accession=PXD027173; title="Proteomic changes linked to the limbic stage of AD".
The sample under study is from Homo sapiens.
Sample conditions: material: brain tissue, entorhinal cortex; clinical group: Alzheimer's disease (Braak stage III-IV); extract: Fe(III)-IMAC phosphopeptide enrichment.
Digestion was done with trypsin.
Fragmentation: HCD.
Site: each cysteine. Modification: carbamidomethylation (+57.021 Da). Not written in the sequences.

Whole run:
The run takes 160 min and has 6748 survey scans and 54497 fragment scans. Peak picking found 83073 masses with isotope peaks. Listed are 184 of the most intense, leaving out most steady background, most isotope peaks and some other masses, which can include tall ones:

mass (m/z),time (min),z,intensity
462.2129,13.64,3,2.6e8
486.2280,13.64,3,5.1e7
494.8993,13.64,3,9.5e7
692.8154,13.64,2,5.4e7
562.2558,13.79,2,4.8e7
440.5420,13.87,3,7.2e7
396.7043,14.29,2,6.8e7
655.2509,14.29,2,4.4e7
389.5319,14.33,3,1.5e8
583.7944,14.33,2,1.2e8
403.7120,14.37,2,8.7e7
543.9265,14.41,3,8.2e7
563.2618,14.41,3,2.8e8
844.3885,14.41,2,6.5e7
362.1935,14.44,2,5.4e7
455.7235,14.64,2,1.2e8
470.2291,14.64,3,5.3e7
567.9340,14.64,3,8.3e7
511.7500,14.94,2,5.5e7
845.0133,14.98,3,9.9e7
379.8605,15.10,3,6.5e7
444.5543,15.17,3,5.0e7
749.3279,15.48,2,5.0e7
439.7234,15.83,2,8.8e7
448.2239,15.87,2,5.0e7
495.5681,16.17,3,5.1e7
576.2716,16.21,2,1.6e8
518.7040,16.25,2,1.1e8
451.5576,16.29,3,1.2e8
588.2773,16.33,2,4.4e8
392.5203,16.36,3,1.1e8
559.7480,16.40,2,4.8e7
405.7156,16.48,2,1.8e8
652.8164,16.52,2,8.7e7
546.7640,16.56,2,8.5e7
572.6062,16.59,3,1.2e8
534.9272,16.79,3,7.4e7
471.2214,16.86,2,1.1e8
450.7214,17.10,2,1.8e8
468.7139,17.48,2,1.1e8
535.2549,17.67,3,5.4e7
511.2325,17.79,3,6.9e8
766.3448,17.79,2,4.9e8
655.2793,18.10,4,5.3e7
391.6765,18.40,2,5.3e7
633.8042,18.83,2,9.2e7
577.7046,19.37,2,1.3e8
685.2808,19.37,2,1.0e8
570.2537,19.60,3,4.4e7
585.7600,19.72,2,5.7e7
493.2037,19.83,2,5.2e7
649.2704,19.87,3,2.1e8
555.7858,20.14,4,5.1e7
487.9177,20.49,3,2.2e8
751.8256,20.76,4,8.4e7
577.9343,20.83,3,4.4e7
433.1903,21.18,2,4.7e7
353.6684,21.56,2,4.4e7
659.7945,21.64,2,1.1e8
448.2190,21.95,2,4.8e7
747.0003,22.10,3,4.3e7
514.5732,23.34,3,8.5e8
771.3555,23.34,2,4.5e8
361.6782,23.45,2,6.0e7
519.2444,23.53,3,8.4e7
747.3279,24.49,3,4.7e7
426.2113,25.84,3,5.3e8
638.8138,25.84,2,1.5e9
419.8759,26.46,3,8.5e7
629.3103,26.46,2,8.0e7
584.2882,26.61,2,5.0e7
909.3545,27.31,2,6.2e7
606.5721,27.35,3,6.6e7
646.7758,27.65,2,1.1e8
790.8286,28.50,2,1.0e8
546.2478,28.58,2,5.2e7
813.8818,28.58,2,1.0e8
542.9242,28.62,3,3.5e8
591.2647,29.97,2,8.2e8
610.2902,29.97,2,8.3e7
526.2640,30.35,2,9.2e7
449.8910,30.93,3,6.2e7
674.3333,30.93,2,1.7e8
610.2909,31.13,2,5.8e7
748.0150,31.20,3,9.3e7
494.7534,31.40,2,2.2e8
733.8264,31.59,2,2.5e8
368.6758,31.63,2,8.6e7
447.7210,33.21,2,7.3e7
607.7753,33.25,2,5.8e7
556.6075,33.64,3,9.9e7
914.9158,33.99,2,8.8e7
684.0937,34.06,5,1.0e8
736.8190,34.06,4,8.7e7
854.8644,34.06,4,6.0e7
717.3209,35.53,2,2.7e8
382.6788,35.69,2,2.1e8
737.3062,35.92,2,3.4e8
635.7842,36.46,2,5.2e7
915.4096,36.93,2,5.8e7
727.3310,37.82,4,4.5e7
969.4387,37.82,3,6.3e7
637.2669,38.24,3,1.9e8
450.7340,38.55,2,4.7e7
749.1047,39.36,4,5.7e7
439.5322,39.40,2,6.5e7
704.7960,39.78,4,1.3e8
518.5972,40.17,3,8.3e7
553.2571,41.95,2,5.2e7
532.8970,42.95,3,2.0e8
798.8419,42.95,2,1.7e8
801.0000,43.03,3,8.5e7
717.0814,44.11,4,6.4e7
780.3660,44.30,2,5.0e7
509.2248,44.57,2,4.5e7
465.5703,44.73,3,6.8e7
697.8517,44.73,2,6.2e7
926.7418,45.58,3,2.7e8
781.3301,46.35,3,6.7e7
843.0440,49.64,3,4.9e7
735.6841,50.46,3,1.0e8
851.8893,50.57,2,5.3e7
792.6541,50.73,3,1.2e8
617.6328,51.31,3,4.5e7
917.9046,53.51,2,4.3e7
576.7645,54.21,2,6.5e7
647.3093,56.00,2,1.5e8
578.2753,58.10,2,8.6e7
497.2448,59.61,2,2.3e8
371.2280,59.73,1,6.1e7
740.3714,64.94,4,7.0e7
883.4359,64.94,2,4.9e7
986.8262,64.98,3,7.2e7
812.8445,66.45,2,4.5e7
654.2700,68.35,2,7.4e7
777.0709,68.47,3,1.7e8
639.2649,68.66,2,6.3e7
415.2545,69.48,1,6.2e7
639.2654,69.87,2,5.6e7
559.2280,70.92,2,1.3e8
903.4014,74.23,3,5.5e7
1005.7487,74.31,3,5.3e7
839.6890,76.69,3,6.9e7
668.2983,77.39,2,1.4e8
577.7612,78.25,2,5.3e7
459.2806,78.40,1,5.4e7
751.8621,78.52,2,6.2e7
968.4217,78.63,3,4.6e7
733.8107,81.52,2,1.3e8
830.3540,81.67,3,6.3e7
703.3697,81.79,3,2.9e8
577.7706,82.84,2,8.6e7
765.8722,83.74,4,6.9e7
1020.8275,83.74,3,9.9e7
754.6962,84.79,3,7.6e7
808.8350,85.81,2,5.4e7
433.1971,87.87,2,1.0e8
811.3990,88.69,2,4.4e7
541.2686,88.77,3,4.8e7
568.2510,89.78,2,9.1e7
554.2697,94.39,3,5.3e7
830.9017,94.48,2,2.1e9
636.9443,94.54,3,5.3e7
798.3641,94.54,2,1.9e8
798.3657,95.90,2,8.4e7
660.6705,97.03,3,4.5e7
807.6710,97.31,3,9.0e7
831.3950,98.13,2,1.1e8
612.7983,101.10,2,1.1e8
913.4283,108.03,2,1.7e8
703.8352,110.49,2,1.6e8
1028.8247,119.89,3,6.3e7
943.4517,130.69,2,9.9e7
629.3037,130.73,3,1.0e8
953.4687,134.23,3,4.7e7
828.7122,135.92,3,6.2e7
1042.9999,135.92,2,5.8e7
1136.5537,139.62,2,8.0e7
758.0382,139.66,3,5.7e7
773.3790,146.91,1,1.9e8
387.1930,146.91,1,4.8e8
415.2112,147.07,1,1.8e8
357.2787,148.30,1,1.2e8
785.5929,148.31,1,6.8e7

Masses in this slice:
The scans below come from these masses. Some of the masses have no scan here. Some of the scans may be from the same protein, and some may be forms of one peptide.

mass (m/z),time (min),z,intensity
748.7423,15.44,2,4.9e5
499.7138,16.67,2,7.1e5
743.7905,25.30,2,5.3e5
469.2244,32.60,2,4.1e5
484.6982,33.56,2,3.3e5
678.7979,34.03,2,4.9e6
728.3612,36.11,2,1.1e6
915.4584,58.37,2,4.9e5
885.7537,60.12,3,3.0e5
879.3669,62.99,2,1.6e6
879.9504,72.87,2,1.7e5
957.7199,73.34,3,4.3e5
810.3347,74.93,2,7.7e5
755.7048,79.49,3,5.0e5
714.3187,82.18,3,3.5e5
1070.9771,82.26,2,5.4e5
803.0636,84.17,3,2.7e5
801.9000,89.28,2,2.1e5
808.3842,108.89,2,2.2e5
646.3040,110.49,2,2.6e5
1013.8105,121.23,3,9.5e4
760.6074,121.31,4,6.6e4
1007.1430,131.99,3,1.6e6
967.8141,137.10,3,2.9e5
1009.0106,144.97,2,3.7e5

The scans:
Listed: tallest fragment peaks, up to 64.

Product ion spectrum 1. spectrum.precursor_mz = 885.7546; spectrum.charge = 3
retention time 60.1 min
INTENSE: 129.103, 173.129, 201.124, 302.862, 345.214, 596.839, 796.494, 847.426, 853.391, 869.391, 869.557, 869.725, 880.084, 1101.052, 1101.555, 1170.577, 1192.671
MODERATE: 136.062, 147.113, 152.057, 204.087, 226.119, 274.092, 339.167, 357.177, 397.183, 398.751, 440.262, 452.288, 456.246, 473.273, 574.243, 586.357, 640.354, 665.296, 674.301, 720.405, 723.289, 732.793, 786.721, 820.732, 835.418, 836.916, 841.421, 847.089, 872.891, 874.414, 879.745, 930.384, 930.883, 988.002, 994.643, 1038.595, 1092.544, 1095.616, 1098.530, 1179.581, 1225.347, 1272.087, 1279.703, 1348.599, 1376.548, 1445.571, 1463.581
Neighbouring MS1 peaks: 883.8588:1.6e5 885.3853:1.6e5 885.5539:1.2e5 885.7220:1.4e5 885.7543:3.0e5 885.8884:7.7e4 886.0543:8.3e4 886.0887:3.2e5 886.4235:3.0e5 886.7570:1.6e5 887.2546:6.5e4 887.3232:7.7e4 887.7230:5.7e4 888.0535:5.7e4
Likeliest peptide: LSSS[Phospho]PESQHGGTQSPGGGQPLLQPTK 70% or LSS[Phospho]SPESQHGGTQSPGGGQPLLQPTK 15%
The doubt is over which residue is modified.
Fragment ions, taking the likeliest candidate:
y1-18: 129.10
y1: 147.11
a2: 173.13
b2: 201.12
int QP: 226.12
y3: 345.21
b4-98: 357.18
int PGGGQ: 397.18
y7^2: 398.75
int QPLL: 452.29
y4-17: 456.25
y4: 473.27
y5: 586.36
y12^2: 596.84
y13^2: 640.35
b14-18^2: 723.29
y7: 796.49
parent-18^3: 879.75
parent-17^3: 880.08
b19^2: 930.38
b19^2 13C: 930.88
y20^2: 988.00
y10: 1038.60
y22-17^2: 1092.54
y11: 1095.62
y22^2: 1101.05
y22^2 13C: 1101.56
y12: 1192.67
y13: 1279.70
b13: 1376.55
b14-18: 1445.57
b14: 1463.58

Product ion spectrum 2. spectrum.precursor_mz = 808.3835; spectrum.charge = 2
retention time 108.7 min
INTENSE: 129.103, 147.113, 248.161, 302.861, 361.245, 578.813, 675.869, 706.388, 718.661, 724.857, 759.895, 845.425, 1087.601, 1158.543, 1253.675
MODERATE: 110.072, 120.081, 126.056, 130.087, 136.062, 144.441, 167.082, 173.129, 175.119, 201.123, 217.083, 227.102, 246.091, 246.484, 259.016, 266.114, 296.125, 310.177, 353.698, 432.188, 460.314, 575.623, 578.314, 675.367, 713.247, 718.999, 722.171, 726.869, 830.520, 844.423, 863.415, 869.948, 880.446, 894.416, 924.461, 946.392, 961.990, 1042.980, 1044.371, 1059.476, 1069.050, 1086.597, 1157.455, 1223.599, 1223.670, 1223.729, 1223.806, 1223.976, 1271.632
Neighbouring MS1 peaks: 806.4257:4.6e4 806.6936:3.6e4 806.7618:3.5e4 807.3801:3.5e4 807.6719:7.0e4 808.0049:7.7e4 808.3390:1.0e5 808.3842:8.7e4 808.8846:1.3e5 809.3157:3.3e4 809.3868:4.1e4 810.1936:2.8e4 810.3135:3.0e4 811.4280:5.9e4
Likeliest peptide: [Gln->pyro-Glu]-QGPPS[Phospho]PCQQLVLTK 99%
Fragment ions:
y1-18: 129.10
y1-17: 130.09
y1: 147.11
y2: 248.16
b3: 266.11
y3: 361.25
b5-98: 432.19
y4: 460.31
y10-98^2: 578.31
y12-98^2: 675.37
y9: 1086.60
y9 13C: 1087.60

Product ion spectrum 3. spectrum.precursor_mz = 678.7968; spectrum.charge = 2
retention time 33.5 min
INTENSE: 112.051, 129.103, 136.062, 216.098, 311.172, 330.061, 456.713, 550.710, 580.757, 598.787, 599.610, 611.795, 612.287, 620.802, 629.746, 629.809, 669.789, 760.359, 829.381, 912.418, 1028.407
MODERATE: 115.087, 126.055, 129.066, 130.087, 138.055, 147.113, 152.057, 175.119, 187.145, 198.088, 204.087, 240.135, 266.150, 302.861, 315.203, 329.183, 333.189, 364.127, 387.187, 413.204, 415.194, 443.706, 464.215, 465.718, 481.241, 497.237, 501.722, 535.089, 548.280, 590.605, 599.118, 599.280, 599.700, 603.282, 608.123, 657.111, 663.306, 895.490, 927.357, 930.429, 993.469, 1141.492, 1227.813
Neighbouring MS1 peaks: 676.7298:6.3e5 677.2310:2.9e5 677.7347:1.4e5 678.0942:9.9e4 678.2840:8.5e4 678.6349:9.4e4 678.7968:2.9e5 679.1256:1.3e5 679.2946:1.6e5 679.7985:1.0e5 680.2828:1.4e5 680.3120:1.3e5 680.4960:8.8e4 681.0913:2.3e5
Likeliest peptide: QSLTS[Phospho]PDSQSAR 99%
Fragment ions:
y1: 175.12
b2-18: 198.09
b2: 216.10
b3-18: 311.17
b3: 329.18
y3: 333.19
b4-17: 413.20
y8-98^2: 415.19
y9-98^2: 465.72
y5: 548.28
parent-98^2: 629.81
y6: 663.31
parent-18^2: 669.79
y7: 760.36
y8-98: 829.38
y8: 927.36
y9-98: 930.43
y9: 1028.41
y10: 1141.49

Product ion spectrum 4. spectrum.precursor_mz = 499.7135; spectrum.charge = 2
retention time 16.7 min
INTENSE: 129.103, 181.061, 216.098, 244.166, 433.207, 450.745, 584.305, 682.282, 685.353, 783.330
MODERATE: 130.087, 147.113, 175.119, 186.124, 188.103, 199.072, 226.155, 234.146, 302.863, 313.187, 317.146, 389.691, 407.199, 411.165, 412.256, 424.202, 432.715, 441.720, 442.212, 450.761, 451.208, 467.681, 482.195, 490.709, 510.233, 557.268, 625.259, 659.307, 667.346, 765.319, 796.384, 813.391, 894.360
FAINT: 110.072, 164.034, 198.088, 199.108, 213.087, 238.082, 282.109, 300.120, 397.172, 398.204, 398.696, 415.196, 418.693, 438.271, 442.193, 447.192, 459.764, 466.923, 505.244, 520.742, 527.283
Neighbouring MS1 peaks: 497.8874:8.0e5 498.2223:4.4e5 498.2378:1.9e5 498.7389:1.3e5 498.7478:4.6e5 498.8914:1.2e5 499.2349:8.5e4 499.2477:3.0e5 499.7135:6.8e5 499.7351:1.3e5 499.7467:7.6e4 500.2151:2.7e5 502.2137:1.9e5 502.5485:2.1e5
Likeliest peptide: SQTGDVS[Phospho]PK 99%
Fragment ions:
y1-18: 129.10
y1-17: 130.09
y1: 147.11
a2: 188.10
b2-18: 198.09
b2-17: 199.07
b2: 216.10
y2-18: 226.16
y2: 244.17
b3-17: 300.12
y3-98: 313.19
b3: 317.15
y3: 411.17
y4-98: 412.26
y8-18^2: 447.19
parent-18^2: 490.71
y4: 510.23
y5-98: 527.28
y6-98: 584.31
y5: 625.26
y6: 682.28
y7-98: 685.35
y7-18: 765.32
y7: 783.33
y8-17: 894.36

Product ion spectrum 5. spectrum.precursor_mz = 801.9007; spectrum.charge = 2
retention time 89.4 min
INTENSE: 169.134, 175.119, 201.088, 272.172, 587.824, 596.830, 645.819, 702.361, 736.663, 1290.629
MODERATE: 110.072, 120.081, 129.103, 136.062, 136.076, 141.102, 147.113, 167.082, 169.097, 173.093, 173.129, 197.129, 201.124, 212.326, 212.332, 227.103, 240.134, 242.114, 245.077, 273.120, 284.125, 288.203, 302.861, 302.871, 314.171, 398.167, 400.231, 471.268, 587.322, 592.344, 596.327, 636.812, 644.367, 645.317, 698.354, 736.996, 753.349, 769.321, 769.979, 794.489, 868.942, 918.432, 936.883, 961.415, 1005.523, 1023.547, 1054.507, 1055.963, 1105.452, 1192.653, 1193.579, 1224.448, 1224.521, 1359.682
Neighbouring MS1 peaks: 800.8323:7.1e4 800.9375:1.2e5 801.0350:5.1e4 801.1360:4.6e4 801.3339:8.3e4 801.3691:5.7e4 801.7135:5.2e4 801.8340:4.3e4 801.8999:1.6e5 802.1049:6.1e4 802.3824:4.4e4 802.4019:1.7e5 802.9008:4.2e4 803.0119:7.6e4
Likeliest peptide: AELPGSSS[Phospho]PLLAQPR 60% or AELPGS[Phospho]SSPLLAQPR 20% or AELPGSS[Phospho]SPLLAQPR 20%
The doubt is over which residue is modified.
Fragment ions, taking the likeliest candidate:
a2: 173.09
y1: 175.12
b2: 201.09
y2: 272.17
b3: 314.17
y3: 400.23
y4: 471.27
y12-98^2: 596.33
y12^2: 645.32
y7: 794.49

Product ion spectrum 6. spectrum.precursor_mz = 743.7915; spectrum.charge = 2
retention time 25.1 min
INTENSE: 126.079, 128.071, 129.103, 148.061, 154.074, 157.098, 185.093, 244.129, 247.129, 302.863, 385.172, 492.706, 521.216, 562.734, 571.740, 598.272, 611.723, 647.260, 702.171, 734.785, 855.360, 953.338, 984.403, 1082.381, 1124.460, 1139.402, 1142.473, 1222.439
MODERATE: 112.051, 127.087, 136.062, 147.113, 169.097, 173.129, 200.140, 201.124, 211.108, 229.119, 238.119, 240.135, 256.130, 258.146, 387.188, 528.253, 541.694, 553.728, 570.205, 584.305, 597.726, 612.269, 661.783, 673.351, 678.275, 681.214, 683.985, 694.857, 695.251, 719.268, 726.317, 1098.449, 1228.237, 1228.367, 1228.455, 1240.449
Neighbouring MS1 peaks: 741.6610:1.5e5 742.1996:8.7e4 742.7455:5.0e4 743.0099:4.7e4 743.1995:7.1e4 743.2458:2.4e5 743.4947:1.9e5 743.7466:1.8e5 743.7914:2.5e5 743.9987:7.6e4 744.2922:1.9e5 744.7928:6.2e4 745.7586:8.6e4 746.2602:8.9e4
Likeliest peptide: ANRADS[Phospho]EEEGTVE 99%
Fragment ions:
y1: 148.06
int TV-28: 173.13
int TV: 201.12
y2-18: 229.12
int GTV-18: 240.14
y2: 247.13
int GTV: 258.15
y4-18: 387.19
b9-98^2: 492.71
b10-98^2: 521.22
b5: 528.25
b9^2: 541.69
b10^2: 570.21
b11-98^2: 571.74
b11-18^2: 611.72
b6: 695.25
b7-98: 726.32
parent-18^2: 734.79
b8-98: 855.36
b8: 953.34
b9-98: 984.40
b9: 1082.38
b10: 1139.40
b11-98: 1142.47
b11-18: 1222.44
b11: 1240.45

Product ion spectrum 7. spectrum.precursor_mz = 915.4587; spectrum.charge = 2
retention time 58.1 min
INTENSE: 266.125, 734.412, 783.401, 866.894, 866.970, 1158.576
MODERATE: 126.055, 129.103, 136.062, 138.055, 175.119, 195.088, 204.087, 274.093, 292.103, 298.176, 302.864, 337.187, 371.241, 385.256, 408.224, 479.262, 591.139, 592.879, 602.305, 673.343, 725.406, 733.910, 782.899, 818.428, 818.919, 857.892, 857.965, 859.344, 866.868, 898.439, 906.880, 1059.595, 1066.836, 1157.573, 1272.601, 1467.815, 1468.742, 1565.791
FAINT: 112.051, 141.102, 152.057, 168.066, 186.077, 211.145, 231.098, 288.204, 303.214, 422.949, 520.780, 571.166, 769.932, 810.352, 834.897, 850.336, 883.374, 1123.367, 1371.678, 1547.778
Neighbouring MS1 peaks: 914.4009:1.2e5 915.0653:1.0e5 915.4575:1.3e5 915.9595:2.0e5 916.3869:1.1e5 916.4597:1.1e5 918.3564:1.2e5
Likeliest peptide: GHAPPAAAPGPAPLSS[Phospho]PVR 70% or GHAPPAAAPGPAPLS[Phospho]SPVR 15%
The doubt is over which residue is modified.
Fragment ions, taking the likeliest candidate:
y1: 175.12
b2: 195.09
b3: 266.13
int PLS: 298.18
int APPA: 337.19
y3: 371.24
int PPAAA: 408.22
b7: 602.31
b8: 673.34
y16-98^2: 733.91
y16^2: 782.90
y11-98: 1059.60
y11: 1157.57
y16-17: 1547.78

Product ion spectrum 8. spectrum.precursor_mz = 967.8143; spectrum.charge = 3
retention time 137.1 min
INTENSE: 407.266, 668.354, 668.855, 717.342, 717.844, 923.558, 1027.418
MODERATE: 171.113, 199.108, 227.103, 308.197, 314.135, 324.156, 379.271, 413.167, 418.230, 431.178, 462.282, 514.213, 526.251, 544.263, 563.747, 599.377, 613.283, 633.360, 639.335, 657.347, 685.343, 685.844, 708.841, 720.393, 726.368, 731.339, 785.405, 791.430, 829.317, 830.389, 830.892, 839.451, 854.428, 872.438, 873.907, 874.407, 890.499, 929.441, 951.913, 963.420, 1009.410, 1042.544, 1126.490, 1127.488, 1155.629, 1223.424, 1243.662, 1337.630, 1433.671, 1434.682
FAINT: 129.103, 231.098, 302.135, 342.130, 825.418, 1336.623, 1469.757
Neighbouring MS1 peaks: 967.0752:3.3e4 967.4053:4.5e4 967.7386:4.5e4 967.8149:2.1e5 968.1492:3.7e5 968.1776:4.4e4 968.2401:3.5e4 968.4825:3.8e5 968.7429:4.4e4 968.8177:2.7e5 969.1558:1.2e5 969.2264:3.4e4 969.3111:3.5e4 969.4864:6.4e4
Likeliest peptide: ETEALLQSIGISPEPPLVPTPM[Oxidation]S[Phospho]PSSK 98%
Fragment ions:
y1-18: 129.10
int IG: 171.11
int PT: 199.11
int PE: 227.10
b2: 231.10
int TEA: 302.14
int PPL: 308.20
int SPE: 314.14
int PEP: 324.16
b3-18: 342.13
int PPLV: 407.27
b4-18: 413.17
y4: 418.23
b4: 431.18
y9^2: 514.21
b5-18: 526.25
b5: 544.26
y10^2: 563.75
int PEPPLV: 633.36
b6-18: 639.34
b6: 657.35
y13-98^2: 668.35
y13-98^2 13C: 668.86
y13-64^2: 685.34
y13-64^2 13C: 685.84
y13^2: 717.34
y13^2 13C: 717.84
y7-98: 731.34
b7: 785.41
y7: 829.32
y15^2: 830.39
y15^2 13C: 830.89
b8-18: 854.43
b8: 872.44
y16^2: 873.91
y16^2 13C: 874.41
y9-98: 929.44
y9-64: 963.42
y9-18: 1009.41
y9: 1027.42
b10: 1042.54
y10: 1126.49
y10 13C: 1127.49
b11: 1155.63
y12: 1336.62
y13: 1433.67
y13 13C: 1434.68

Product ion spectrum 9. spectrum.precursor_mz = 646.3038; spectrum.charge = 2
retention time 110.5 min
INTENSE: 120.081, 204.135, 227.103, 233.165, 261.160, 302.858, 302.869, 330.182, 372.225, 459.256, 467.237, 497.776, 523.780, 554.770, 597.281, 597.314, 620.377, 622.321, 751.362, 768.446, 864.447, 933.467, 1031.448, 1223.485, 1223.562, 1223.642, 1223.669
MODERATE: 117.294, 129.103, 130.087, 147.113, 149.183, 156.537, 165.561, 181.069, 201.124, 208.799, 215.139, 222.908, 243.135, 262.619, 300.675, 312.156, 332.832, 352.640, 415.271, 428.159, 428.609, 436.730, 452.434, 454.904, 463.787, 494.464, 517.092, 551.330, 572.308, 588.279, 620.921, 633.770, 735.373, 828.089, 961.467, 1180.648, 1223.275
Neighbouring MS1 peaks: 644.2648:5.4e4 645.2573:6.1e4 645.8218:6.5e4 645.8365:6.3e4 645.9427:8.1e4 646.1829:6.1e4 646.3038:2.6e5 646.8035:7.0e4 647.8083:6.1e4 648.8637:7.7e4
Likeliest peptide: FLS[Phospho]LEYSPAGK 99%
Fragment ions:
F immonium: 120.08
y1-18: 129.10
y1-17: 130.09
y1: 147.11
y2: 204.14
int LE-28: 215.14
a2: 233.17
int LE: 243.14
b2: 261.16
b3-98: 330.18
y4: 372.23
b3: 428.16
y5: 459.26
y9-98^2: 467.24
y10-98^2: 523.78
b5-98: 572.31
parent-98^2: 597.31
y6: 622.32
b6-98: 735.37
y7: 751.36
y8: 864.45
y9-98: 933.47
y9: 1031.45

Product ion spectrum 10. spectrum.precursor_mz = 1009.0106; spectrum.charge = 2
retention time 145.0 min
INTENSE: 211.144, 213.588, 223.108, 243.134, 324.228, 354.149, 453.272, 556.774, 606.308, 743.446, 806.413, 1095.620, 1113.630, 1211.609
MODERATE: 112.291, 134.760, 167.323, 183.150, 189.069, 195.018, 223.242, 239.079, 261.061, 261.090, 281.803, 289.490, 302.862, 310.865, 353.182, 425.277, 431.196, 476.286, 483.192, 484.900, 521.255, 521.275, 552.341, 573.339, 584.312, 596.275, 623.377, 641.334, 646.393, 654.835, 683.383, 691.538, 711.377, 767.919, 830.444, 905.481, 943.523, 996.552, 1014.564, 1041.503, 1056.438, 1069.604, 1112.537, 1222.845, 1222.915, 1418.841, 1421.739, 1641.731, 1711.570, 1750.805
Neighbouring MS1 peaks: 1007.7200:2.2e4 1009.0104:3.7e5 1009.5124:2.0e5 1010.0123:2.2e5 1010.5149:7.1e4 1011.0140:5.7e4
Likeliest peptide: LSTS[Phospho]PPPPAIAVPLLEMGF 65% or LST[Phospho]SPPPPAIAVPLLEMGF 15% or LS[Phospho]TSPPPPAIAVPLLEMGF 10%
The doubt is over which residue is modified.
Fragment ions, taking the likeliest candidate:
y2: 223.11
int PLL: 324.23
y3: 354.15
int LEMG: 431.20
int PLLE: 453.27
int PPPAI: 476.29
y4: 483.19
int PPPPAI: 573.34
int PLLEM: 584.31
y5: 596.28
int PLLEMG: 641.33
y7: 806.41
b9-98: 830.44
y8: 905.48
b10-98: 943.52
b11-98: 1014.56
b10: 1041.50
b11: 1112.54
b12-98: 1113.63
b12: 1211.61
b14: 1421.74

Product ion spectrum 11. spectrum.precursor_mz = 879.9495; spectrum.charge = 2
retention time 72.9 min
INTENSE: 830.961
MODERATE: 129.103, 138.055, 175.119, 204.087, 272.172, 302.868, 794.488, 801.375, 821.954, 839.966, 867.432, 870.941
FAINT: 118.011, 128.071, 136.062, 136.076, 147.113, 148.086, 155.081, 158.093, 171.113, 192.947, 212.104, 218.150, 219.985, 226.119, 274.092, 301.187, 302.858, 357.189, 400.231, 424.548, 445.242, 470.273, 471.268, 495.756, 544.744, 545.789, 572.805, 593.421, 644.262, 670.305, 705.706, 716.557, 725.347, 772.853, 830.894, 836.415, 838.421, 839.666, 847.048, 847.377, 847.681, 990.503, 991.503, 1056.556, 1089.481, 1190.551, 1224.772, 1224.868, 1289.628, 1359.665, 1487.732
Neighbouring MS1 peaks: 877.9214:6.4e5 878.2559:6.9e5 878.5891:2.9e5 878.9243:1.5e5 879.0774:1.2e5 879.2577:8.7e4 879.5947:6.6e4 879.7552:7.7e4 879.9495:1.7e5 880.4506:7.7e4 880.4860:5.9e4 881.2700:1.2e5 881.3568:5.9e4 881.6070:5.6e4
Likeliest peptide: RAELPGSSS[Phospho]PLLAQPR 70% or RAELPGS[Phospho]SSPLLAQPR 10% or RAELPGSS[Phospho]SPLLAQPR 5%
The doubt is over which residue is modified.
Fragment ions, taking the likeliest candidate:
int PG: 155.08
y1-17: 158.09
y1: 175.12
int QP: 226.12
y2: 272.17
b3: 357.19
y3: 400.23
b4: 470.27
y4: 471.27
y7: 794.49
parent-98^2: 830.96
b9-98: 867.43
parent-18^2: 870.94
y12: 1289.63
b13: 1359.67
b14: 1487.73

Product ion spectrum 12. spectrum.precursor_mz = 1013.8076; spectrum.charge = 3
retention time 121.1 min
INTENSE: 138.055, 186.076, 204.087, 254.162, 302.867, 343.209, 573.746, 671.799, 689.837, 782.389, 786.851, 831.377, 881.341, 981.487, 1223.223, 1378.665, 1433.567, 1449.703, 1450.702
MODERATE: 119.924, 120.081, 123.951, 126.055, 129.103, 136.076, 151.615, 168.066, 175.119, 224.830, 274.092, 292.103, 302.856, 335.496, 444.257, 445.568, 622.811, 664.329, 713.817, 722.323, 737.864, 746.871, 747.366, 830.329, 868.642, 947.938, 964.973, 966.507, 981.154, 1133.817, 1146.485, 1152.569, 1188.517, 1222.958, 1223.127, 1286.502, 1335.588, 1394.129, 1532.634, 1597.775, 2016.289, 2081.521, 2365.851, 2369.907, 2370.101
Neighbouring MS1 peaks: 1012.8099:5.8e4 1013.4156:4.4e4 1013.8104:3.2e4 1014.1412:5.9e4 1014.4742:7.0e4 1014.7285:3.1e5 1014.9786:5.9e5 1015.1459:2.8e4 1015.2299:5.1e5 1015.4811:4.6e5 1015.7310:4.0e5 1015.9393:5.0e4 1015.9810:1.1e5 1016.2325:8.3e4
Likeliest peptide: RPSGS[Phospho]QHSPSLQTFAPEADGTIFFPER 40% or RPS[Phospho]GSQHSPSLQTFAPEADGTIFFPER 35% or RPSGSQHS[Phospho]PSLQTFAPEADGTIFFPER 15%
The doubt is over which residue is modified.
Fragment ions, taking the likeliest candidate:
F immonium: 120.08
y1: 175.12
b2: 254.16
b12-98^2: 622.81
b12^2: 671.80
y12^2: 689.84
b13^2: 722.32
b14-98^2: 746.87
b14-98^2 13C: 747.37
b15-98^2: 782.39
b14-18^2: 786.85
b7: 830.33
b15^2: 831.38
y8: 966.51
parent-98^3: 981.15
parent-98^3 13C: 981.49
y10: 1152.57
y12: 1378.67
y13: 1449.70
y13 13C: 1450.70

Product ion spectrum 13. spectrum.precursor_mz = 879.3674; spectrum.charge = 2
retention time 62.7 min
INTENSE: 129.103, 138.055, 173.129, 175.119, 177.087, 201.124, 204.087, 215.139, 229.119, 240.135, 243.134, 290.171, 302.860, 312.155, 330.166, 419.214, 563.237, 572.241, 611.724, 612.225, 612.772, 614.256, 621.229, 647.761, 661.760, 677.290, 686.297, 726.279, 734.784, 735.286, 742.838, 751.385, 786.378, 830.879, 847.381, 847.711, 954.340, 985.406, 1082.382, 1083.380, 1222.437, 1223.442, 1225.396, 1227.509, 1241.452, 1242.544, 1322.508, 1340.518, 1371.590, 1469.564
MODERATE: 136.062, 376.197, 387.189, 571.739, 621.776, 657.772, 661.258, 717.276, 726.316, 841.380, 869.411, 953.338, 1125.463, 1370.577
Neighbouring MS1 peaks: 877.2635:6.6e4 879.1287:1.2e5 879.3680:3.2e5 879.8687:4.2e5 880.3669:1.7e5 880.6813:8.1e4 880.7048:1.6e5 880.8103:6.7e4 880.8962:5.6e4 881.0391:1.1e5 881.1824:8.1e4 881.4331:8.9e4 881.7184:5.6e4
Against scan 6, this peptide measures about 271.15 Da heavier. Shared peaks include that scan's b8 and b9. Moved by the same mass: scan 6's y1 to 419.21 (y4 here).
Likeliest peptide: ANRADS[Phospho]EEEGTVELSA 90%
Fragment ions:
y2: 177.09
y3: 290.17
int TVE-18: 312.16
int TVE: 330.17
int EGTV: 387.19
y4: 419.21
b11-98^2: 571.74
b11-18^2: 611.72
b12-18^2: 661.26
b7-98: 726.32
b13^2: 734.78
b8: 953.34
b9: 1082.38
b9 13C: 1083.38
b11-18: 1222.44
b13-98: 1370.58

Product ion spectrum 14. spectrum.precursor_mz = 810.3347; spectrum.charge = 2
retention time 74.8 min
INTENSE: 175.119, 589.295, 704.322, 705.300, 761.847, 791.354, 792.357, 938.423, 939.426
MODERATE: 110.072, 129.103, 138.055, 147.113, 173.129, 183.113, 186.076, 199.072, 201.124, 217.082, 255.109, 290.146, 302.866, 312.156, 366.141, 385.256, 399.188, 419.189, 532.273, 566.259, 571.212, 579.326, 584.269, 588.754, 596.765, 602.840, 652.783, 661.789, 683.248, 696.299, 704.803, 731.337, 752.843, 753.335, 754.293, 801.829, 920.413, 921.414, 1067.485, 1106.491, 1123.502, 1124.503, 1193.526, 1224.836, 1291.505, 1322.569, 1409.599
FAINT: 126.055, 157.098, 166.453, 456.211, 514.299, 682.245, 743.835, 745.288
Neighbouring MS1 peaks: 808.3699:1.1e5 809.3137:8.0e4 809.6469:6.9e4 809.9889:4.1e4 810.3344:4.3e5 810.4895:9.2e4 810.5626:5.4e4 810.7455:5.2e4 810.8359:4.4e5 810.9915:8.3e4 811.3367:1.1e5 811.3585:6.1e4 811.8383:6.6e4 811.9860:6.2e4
Likeliest peptide: ISES[Phospho]GQFSDGLEDR 98%
Fragment ions:
a2: 173.13
y1: 175.12
b2-18: 183.11
int SE-18: 199.07
b2: 201.12
int SE: 217.08
y2: 290.15
b3-18: 312.16
b4-98: 399.19
y3: 419.19
b5-98: 456.21
y4: 532.27
b6-98: 584.27
y5: 589.30
y11-98^2: 596.77
b6: 682.25
y6: 704.32
y13-98^2: 704.80
b7-98: 731.34
y7: 791.35
y8-18: 920.41
y8: 938.42
y8 13C: 939.43
y10: 1123.50

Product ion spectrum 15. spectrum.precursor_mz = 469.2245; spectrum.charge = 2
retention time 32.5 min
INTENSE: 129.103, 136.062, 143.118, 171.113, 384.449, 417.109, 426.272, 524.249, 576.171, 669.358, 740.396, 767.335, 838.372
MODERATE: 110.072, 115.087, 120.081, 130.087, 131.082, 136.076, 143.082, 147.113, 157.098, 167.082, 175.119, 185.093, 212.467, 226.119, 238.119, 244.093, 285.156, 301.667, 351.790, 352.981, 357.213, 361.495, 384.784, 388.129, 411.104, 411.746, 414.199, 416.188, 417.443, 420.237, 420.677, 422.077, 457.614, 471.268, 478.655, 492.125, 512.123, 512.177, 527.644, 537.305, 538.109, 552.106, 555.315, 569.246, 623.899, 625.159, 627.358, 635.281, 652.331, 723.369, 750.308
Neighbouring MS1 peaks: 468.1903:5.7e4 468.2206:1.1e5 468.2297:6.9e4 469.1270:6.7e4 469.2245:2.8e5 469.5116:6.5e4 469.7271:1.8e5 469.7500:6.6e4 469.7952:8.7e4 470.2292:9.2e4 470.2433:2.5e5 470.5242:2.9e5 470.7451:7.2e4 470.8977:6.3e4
Likeliest peptide: VANEPS[Phospho]LK 99%
Fragment ions:
y1-18: 129.10
y1-17: 130.09
a2: 143.12
y1: 147.11
b2: 171.11
int NE: 244.09
b3: 285.16
b4: 414.20
parent-98^2: 420.24
y4-98: 426.27
y4: 524.25
y5-98: 555.32
y5-18: 635.28
y6-98: 669.36
y7-98: 740.40
y6-17: 750.31
y6: 767.34
y7: 838.37

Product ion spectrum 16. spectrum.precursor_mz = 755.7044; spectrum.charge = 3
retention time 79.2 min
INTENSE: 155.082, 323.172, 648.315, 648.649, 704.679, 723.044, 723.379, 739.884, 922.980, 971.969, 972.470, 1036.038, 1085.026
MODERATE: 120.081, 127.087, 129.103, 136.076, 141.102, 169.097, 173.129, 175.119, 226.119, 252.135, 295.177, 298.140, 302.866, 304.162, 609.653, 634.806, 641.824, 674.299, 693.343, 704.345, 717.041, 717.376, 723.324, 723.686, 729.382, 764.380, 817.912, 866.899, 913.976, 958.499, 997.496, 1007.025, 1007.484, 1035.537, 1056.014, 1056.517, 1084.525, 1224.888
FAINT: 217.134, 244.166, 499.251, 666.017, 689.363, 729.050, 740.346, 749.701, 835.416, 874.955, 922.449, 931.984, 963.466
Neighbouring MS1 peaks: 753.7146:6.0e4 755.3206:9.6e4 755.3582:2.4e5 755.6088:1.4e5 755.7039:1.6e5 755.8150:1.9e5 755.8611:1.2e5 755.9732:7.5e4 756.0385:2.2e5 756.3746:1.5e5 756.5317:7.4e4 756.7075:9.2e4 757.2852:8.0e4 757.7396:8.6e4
Likeliest peptide: PGPAPLSS[Phospho]PVREPPQLEEER 50% or PGPAPLS[Phospho]SPVREPPQLEEER 45%
The doubt is over which residue is modified.
Fragment ions, taking the likeliest candidate:
a2: 127.09
int PA-28: 141.10
b2: 155.08
int PA: 169.10
y1: 175.12
int PQ: 226.12
b3: 252.14
a4: 295.18
y2: 304.16
b4: 323.17
y8^2: 499.25
b12^2: 634.81
y10^2: 641.82
b8-98: 689.36
y18^3: 704.35
parent-98^3: 723.04
parent-98^3 13C: 723.38
y12^2: 739.88
parent-18^3: 749.70
y14-98^2: 817.91
y14^2: 866.90
y16-98^2: 922.98
y17-98^2: 958.50
y16^2: 971.97
b18-18^2: 972.47
y8: 997.50
y18-98^2: 1007.03
y17^2: 1007.48
y19-98^2: 1035.54
y19-98^2 13C: 1036.04
y18^2: 1056.01
y18^2 13C: 1056.52
y19^2: 1084.53
y19^2 13C: 1085.03

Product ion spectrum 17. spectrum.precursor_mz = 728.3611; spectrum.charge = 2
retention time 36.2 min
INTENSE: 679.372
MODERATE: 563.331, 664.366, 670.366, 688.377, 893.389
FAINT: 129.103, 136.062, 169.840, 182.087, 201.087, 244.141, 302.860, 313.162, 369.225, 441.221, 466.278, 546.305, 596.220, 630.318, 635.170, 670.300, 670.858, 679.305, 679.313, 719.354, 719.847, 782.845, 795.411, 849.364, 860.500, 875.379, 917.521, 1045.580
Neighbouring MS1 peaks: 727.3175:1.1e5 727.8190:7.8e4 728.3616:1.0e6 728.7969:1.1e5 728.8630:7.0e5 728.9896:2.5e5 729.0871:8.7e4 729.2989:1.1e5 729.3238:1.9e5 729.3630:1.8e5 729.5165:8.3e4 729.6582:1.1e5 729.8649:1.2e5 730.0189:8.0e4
Likeliest peptide: RSS[Phospho]QGPTVPPPPR 90% or RS[Phospho]SQGPTVPPPPR 5%
The doubt is over which residue is modified.
Fragment ions, taking the likeliest candidate:
b2: 244.14
b3-98: 313.16
y3: 369.23
b4-98: 441.22
y4: 466.28
y5-17: 546.31
y5: 563.33
b5: 596.22
parent-98^2: 679.37
parent-18^2: 719.35
parent-17^2: 719.85
b8-98: 795.41
y8: 860.50
b8-18: 875.38
b8: 893.39
y9: 917.52
y10: 1045.58

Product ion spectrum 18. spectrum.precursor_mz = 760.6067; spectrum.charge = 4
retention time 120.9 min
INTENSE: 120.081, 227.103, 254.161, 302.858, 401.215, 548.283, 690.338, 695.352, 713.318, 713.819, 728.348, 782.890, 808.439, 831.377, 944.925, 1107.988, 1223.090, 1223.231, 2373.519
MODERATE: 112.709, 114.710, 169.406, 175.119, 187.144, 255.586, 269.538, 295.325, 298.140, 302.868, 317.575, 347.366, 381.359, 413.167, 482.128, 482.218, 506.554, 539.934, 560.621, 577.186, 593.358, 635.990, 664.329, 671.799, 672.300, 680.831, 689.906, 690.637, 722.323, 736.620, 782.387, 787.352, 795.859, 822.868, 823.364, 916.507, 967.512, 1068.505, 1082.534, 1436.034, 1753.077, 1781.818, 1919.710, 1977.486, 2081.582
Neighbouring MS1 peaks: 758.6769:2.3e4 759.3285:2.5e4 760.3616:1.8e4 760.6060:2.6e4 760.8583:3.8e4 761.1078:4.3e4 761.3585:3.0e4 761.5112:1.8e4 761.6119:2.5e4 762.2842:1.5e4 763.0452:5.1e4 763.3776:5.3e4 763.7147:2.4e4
Likeliest peptide: RPSGSQHS[Phospho]PSLQTFAPEADGTIFFPER 55% or RPS[Phospho]GSQHSPSLQTFAPEADGTIFFPER 15% or RPSGS[Phospho]QHSPSLQTFAPEADGTIFFPER 15% or another sequence or form 15%
The doubt is over which residue is modified.
Fragment ions, taking the likeliest candidate:
F immonium: 120.08
y1: 175.12
int PE: 227.10
b2: 254.16
int APE: 298.14
y3: 401.22
int PEAD: 413.17
y4: 548.28
b12^2: 671.80
b12^2 13C: 672.30
y12-18^2: 680.83
y5: 695.35
b13-18^2: 713.32
b13-18^2 13C: 713.82
b13^2: 722.32
b15-98^2: 782.39
b15-98^2 13C: 782.89
b14-17^2: 787.35
b14^2: 795.86
y6: 808.44
b15-17^2: 822.87
b15-17^2 13C: 823.36
b15^2: 831.38

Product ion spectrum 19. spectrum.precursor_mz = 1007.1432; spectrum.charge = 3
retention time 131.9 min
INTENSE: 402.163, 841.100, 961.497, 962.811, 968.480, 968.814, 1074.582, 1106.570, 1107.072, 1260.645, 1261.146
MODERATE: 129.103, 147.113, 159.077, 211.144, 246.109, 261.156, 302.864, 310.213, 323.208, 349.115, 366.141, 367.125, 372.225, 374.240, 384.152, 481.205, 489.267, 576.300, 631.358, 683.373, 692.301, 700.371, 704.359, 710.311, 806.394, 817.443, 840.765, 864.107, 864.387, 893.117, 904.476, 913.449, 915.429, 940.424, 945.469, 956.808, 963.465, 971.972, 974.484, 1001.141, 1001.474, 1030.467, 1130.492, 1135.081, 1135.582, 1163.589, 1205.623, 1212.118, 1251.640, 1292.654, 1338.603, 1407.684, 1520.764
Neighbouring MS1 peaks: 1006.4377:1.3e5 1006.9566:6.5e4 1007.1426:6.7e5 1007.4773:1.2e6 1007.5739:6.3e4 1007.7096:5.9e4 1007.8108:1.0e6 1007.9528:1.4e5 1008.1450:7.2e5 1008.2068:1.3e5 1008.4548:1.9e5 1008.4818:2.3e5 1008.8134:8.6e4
Likeliest peptide: TGSSS[Phospho]PPGGPPKPGSQLDSMLGSLQSDLNK 70% or TGSS[Phospho]SPPGGPPKPGSQLDSMLGSLQSDLNK 20%
The doubt is over which residue is modified.
Fragment ions, taking the likeliest candidate:
y1-18: 129.10
y1: 147.11
b2: 159.08
b3: 246.11
y2: 261.16
int PPK: 323.21
y3: 374.24
b5-98: 402.16
y4: 489.27
y5: 576.30
y6: 704.36
b9-98: 710.31
y7: 817.44
b18^2: 864.39
y8: 904.48
y18^2: 945.47
y9: 961.50
parent-98^3: 974.48
parent-18^3: 1001.14
parent-17^3: 1001.47
y10: 1074.58
y21^2: 1106.57
y21^2 13C: 1107.07
b12: 1130.49
y22^2: 1135.08
y22^2 13C: 1135.58
y23^2: 1163.59
y11: 1205.62
y24^2: 1212.12
y25-18^2: 1251.64
y25^2: 1260.65
y25^2 13C: 1261.15
y12: 1292.65
y13: 1407.68
y14: 1520.76

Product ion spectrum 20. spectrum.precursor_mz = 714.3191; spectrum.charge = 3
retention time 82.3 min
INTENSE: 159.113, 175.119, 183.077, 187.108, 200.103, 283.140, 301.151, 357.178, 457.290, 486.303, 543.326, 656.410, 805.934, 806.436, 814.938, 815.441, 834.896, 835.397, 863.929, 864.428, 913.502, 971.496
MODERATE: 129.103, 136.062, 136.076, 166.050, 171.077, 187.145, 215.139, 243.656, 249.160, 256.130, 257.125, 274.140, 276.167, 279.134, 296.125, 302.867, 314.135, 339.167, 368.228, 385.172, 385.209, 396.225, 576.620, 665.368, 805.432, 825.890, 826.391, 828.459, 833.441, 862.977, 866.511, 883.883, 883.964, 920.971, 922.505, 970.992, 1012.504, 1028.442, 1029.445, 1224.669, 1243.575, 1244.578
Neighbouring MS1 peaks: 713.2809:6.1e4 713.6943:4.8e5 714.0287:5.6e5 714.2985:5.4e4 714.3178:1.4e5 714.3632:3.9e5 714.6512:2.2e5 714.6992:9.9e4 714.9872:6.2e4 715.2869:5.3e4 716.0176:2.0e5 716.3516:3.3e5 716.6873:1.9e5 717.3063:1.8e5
Likeliest peptide: SVSTPSEAGSQDS[Phospho]GDLGPLTR 95%
Fragment ions:
a2: 159.11
y1: 175.12
b2: 187.11
y4^2: 243.66
b3-18: 256.13
b3: 274.14
y2: 276.17
int PSE-18: 296.13
int PSE: 314.14
b4-18: 357.18
int PSEA: 385.17
int VSTP: 385.21
y4: 486.30
y5: 543.33
y6: 656.41
y8: 828.46
y17-98^2: 834.90
y17-98^2 13C: 835.40
y17^2: 883.88
y10-98: 1012.50

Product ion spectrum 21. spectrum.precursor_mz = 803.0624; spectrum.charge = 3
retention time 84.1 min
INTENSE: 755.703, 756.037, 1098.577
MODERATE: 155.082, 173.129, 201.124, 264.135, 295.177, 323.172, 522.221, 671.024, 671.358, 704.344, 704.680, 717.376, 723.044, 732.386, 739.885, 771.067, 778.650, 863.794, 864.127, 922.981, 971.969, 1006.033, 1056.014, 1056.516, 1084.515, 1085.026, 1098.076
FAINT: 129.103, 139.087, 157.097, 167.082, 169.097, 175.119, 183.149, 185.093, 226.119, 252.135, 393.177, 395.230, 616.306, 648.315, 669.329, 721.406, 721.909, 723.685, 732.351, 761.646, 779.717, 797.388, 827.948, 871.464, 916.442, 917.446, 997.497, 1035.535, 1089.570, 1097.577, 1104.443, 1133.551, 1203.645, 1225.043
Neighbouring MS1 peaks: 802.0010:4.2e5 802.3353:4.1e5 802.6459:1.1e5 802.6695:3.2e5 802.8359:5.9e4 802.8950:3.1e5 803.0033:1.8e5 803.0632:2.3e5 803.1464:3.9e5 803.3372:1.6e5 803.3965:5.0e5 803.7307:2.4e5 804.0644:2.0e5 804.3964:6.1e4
Likeliest peptide: AAPGPAPLSS[Phospho]PVREPPQLEEER 65% or AAPGPAPLS[Phospho]SPVREPPQLEEER 20% or another sequence or form 15%
The doubt is over which residue is modified.
Fragment ions, taking the likeliest candidate:
y1: 175.12
y12^2: 739.89
y20^3: 755.70
y20^3 13C: 756.04
parent-17^3: 797.39
y16-98^2: 922.98
y16^2: 971.97
y8: 997.50
y19-98^2: 1035.54
y18^2: 1056.01
y18^2 13C: 1056.52
y19^2: 1084.52
y19^2 13C: 1085.03

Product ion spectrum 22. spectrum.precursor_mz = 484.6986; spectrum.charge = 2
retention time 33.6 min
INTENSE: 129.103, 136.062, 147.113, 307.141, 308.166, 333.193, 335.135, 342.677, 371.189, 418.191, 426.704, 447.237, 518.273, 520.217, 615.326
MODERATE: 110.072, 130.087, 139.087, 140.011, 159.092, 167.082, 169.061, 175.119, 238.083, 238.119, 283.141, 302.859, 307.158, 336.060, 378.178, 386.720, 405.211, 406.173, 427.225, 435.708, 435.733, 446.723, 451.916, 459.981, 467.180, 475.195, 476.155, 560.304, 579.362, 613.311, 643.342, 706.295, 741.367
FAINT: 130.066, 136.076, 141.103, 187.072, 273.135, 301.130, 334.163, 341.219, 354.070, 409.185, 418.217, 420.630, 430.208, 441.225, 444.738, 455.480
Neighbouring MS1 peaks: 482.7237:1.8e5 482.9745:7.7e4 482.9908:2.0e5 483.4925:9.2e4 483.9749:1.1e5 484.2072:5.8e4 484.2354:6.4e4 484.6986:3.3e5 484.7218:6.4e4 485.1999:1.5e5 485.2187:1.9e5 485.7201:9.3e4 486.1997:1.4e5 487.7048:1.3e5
Likeliest peptide: EGS[Phospho]PANWK 99%
Fragment ions:
y1-18: 129.10
y1-17: 130.09
y1: 147.11
W immonium: 159.09
b2-18: 169.06
b2: 187.07
int PAN: 283.14
y5^2: 308.17
y2: 333.19
b3-18: 336.06
y6-98^2: 342.68
b3: 354.07
y7-98^2: 371.19
y3-17: 430.21
parent-98^2: 435.71
y3: 447.24
y4: 518.27
y5: 615.33
y7-98: 741.37

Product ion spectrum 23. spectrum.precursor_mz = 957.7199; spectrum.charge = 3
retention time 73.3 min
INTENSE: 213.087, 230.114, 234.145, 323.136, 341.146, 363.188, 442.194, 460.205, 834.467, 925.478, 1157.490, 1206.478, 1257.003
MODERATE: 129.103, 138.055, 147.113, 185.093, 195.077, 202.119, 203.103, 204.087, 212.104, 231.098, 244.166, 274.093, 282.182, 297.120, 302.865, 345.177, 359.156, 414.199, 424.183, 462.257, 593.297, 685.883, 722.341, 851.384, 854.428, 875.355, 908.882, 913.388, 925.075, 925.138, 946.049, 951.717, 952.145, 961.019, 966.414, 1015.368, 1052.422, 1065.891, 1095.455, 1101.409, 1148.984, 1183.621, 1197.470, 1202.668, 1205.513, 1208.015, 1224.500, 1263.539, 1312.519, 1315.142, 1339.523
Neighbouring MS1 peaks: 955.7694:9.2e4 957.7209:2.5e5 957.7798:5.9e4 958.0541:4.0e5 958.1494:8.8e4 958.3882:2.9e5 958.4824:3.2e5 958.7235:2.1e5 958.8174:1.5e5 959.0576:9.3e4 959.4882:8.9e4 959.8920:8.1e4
Likeliest peptide: ETQTPLATHQS[Phospho]EEDEEDEEMVESK 95%
Fragment ions:
y1-18: 129.10
y1: 147.11
int TQ-28: 202.12
a2: 203.10
int TQ-18: 212.10
b2-18: 213.09
int TQ: 230.11
b2: 231.10
y2: 234.15
int PLA: 282.18
b3-18: 341.15
y3-18: 345.18
b3: 359.16
y3: 363.19
b4-18: 442.19
b4: 460.21
y4: 462.26
y5: 593.30
y6: 722.34
y7: 851.38
parent-18^3: 951.72
y8: 966.41
y16^2: 1015.37
y18-98^2: 1052.42
y17^2: 1065.89
y9: 1095.46
y18^2: 1101.41
y20-98^2: 1157.49
y20-18^2: 1197.47
y20^2: 1206.48
y21-98^2: 1208.02
y10: 1224.50
y21^2: 1257.00
y22-17^2: 1312.52
y11: 1339.52

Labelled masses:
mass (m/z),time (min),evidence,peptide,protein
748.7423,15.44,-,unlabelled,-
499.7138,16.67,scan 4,SQTGDVS[Phospho]PK,ASAP1
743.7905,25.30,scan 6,ANRADS[Phospho]EEEGTVE,DYNC1I1
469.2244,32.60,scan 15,VANEPS[Phospho]LK,MAP7
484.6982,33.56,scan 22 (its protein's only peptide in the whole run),EGS[Phospho]PANWK,ACTL6A (rests on one peptide)
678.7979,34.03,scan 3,QSLTS[Phospho]PDSQSAR,HERC1
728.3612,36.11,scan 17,RSS[Phospho]QGPTVPPPPR (site uncertain),TMEM163
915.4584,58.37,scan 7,GHAPPAAAPGPAPLSS[Phospho]PVR (site uncertain),TMEM163
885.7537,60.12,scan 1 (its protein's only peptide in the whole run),LSSS[Phospho]PESQHGGTQSPGGGQPLLQPTK (site uncertain),PTPN23 (rests on one peptide)
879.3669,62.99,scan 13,ANRADS[Phospho]EEEGTVELSA,DYNC1I1
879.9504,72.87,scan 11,RAELPGSSS[Phospho]PLLAQPR (site uncertain),ARHGAP39
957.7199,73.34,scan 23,ETQTPLATHQS[Phospho]EEDEEDEEMVESK,DYNC1I1
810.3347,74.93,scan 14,ISES[Phospho]GQFSDGLEDR,TMEM163
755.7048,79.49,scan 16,PGPAPLSS[Phospho]PVREPPQLEEER (site uncertain),TMEM163
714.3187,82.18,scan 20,SVSTPSEAGSQDS[Phospho]GDLGPLTR,DYNC1I1
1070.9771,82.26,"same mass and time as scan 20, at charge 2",SVSTPSEAGSQDS[Phospho]GDLGPLTR,DYNC1I1
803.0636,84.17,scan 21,AAPGPAPLSS[Phospho]PVREPPQLEEER (site uncertain),TMEM163
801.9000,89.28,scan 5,AELPGSSS[Phospho]PLLAQPR (site uncertain),ARHGAP39
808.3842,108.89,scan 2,[Gln->pyro-Glu]-QGPPS[Phospho]PCQQLVLTK,ARHGAP39
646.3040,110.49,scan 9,FLS[Phospho]LEYSPAGK,ARHGAP39
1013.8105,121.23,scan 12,RPSGS[Phospho]QHSPSLQTFAPEADGTIFFPER (site uncertain),ARHGAP39
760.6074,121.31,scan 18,RPSGSQHS[Phospho]PSLQTFAPEADGTIFFPER (site uncertain),ARHGAP39
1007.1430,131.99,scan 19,TGSSS[Phospho]PPGGPPKPGSQLDSMLGSLQSDLNK (site uncertain),PXN
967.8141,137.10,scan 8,ETEALLQSIGISPEPPLVPTPM[Oxidation]S[Phospho]PSSK,a variant or close relative of DYNC1I1
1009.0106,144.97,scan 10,LSTS[Phospho]PPPPAIAVPLLEMGF (site uncertain),HERC1

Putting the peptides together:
- Scans 2, 5, 9, 11, 12 and 18: 5 peptides of Rho GTPase-activating protein 39 (ARHGAP39, Q9C0H5). These scans cover residues 244-270, 278-293, 362-375 and 382-392 of its 1083 residues.
- Scans 3 and 10: 2 peptides of Probable E3 ubiquitin-protein ligase HERC1 (HERC1, Q15751). These scans cover residues 2719-2730 and 2744-2762 of its 4861 residues.
- Scans 6, 8, 13, 20 and 23: 5 peptides of Cytoplasmic dynein 1 intermediate chain 1 (DYNC1I1, O14576) or of its close relatives.
- Scans 7, 14, 16, 17 and 21: 5 peptides of Transmembrane protein 163 (TMEM163, Q8TC26). These scans cover residues 10-50 and 54-67 of its 289 residues.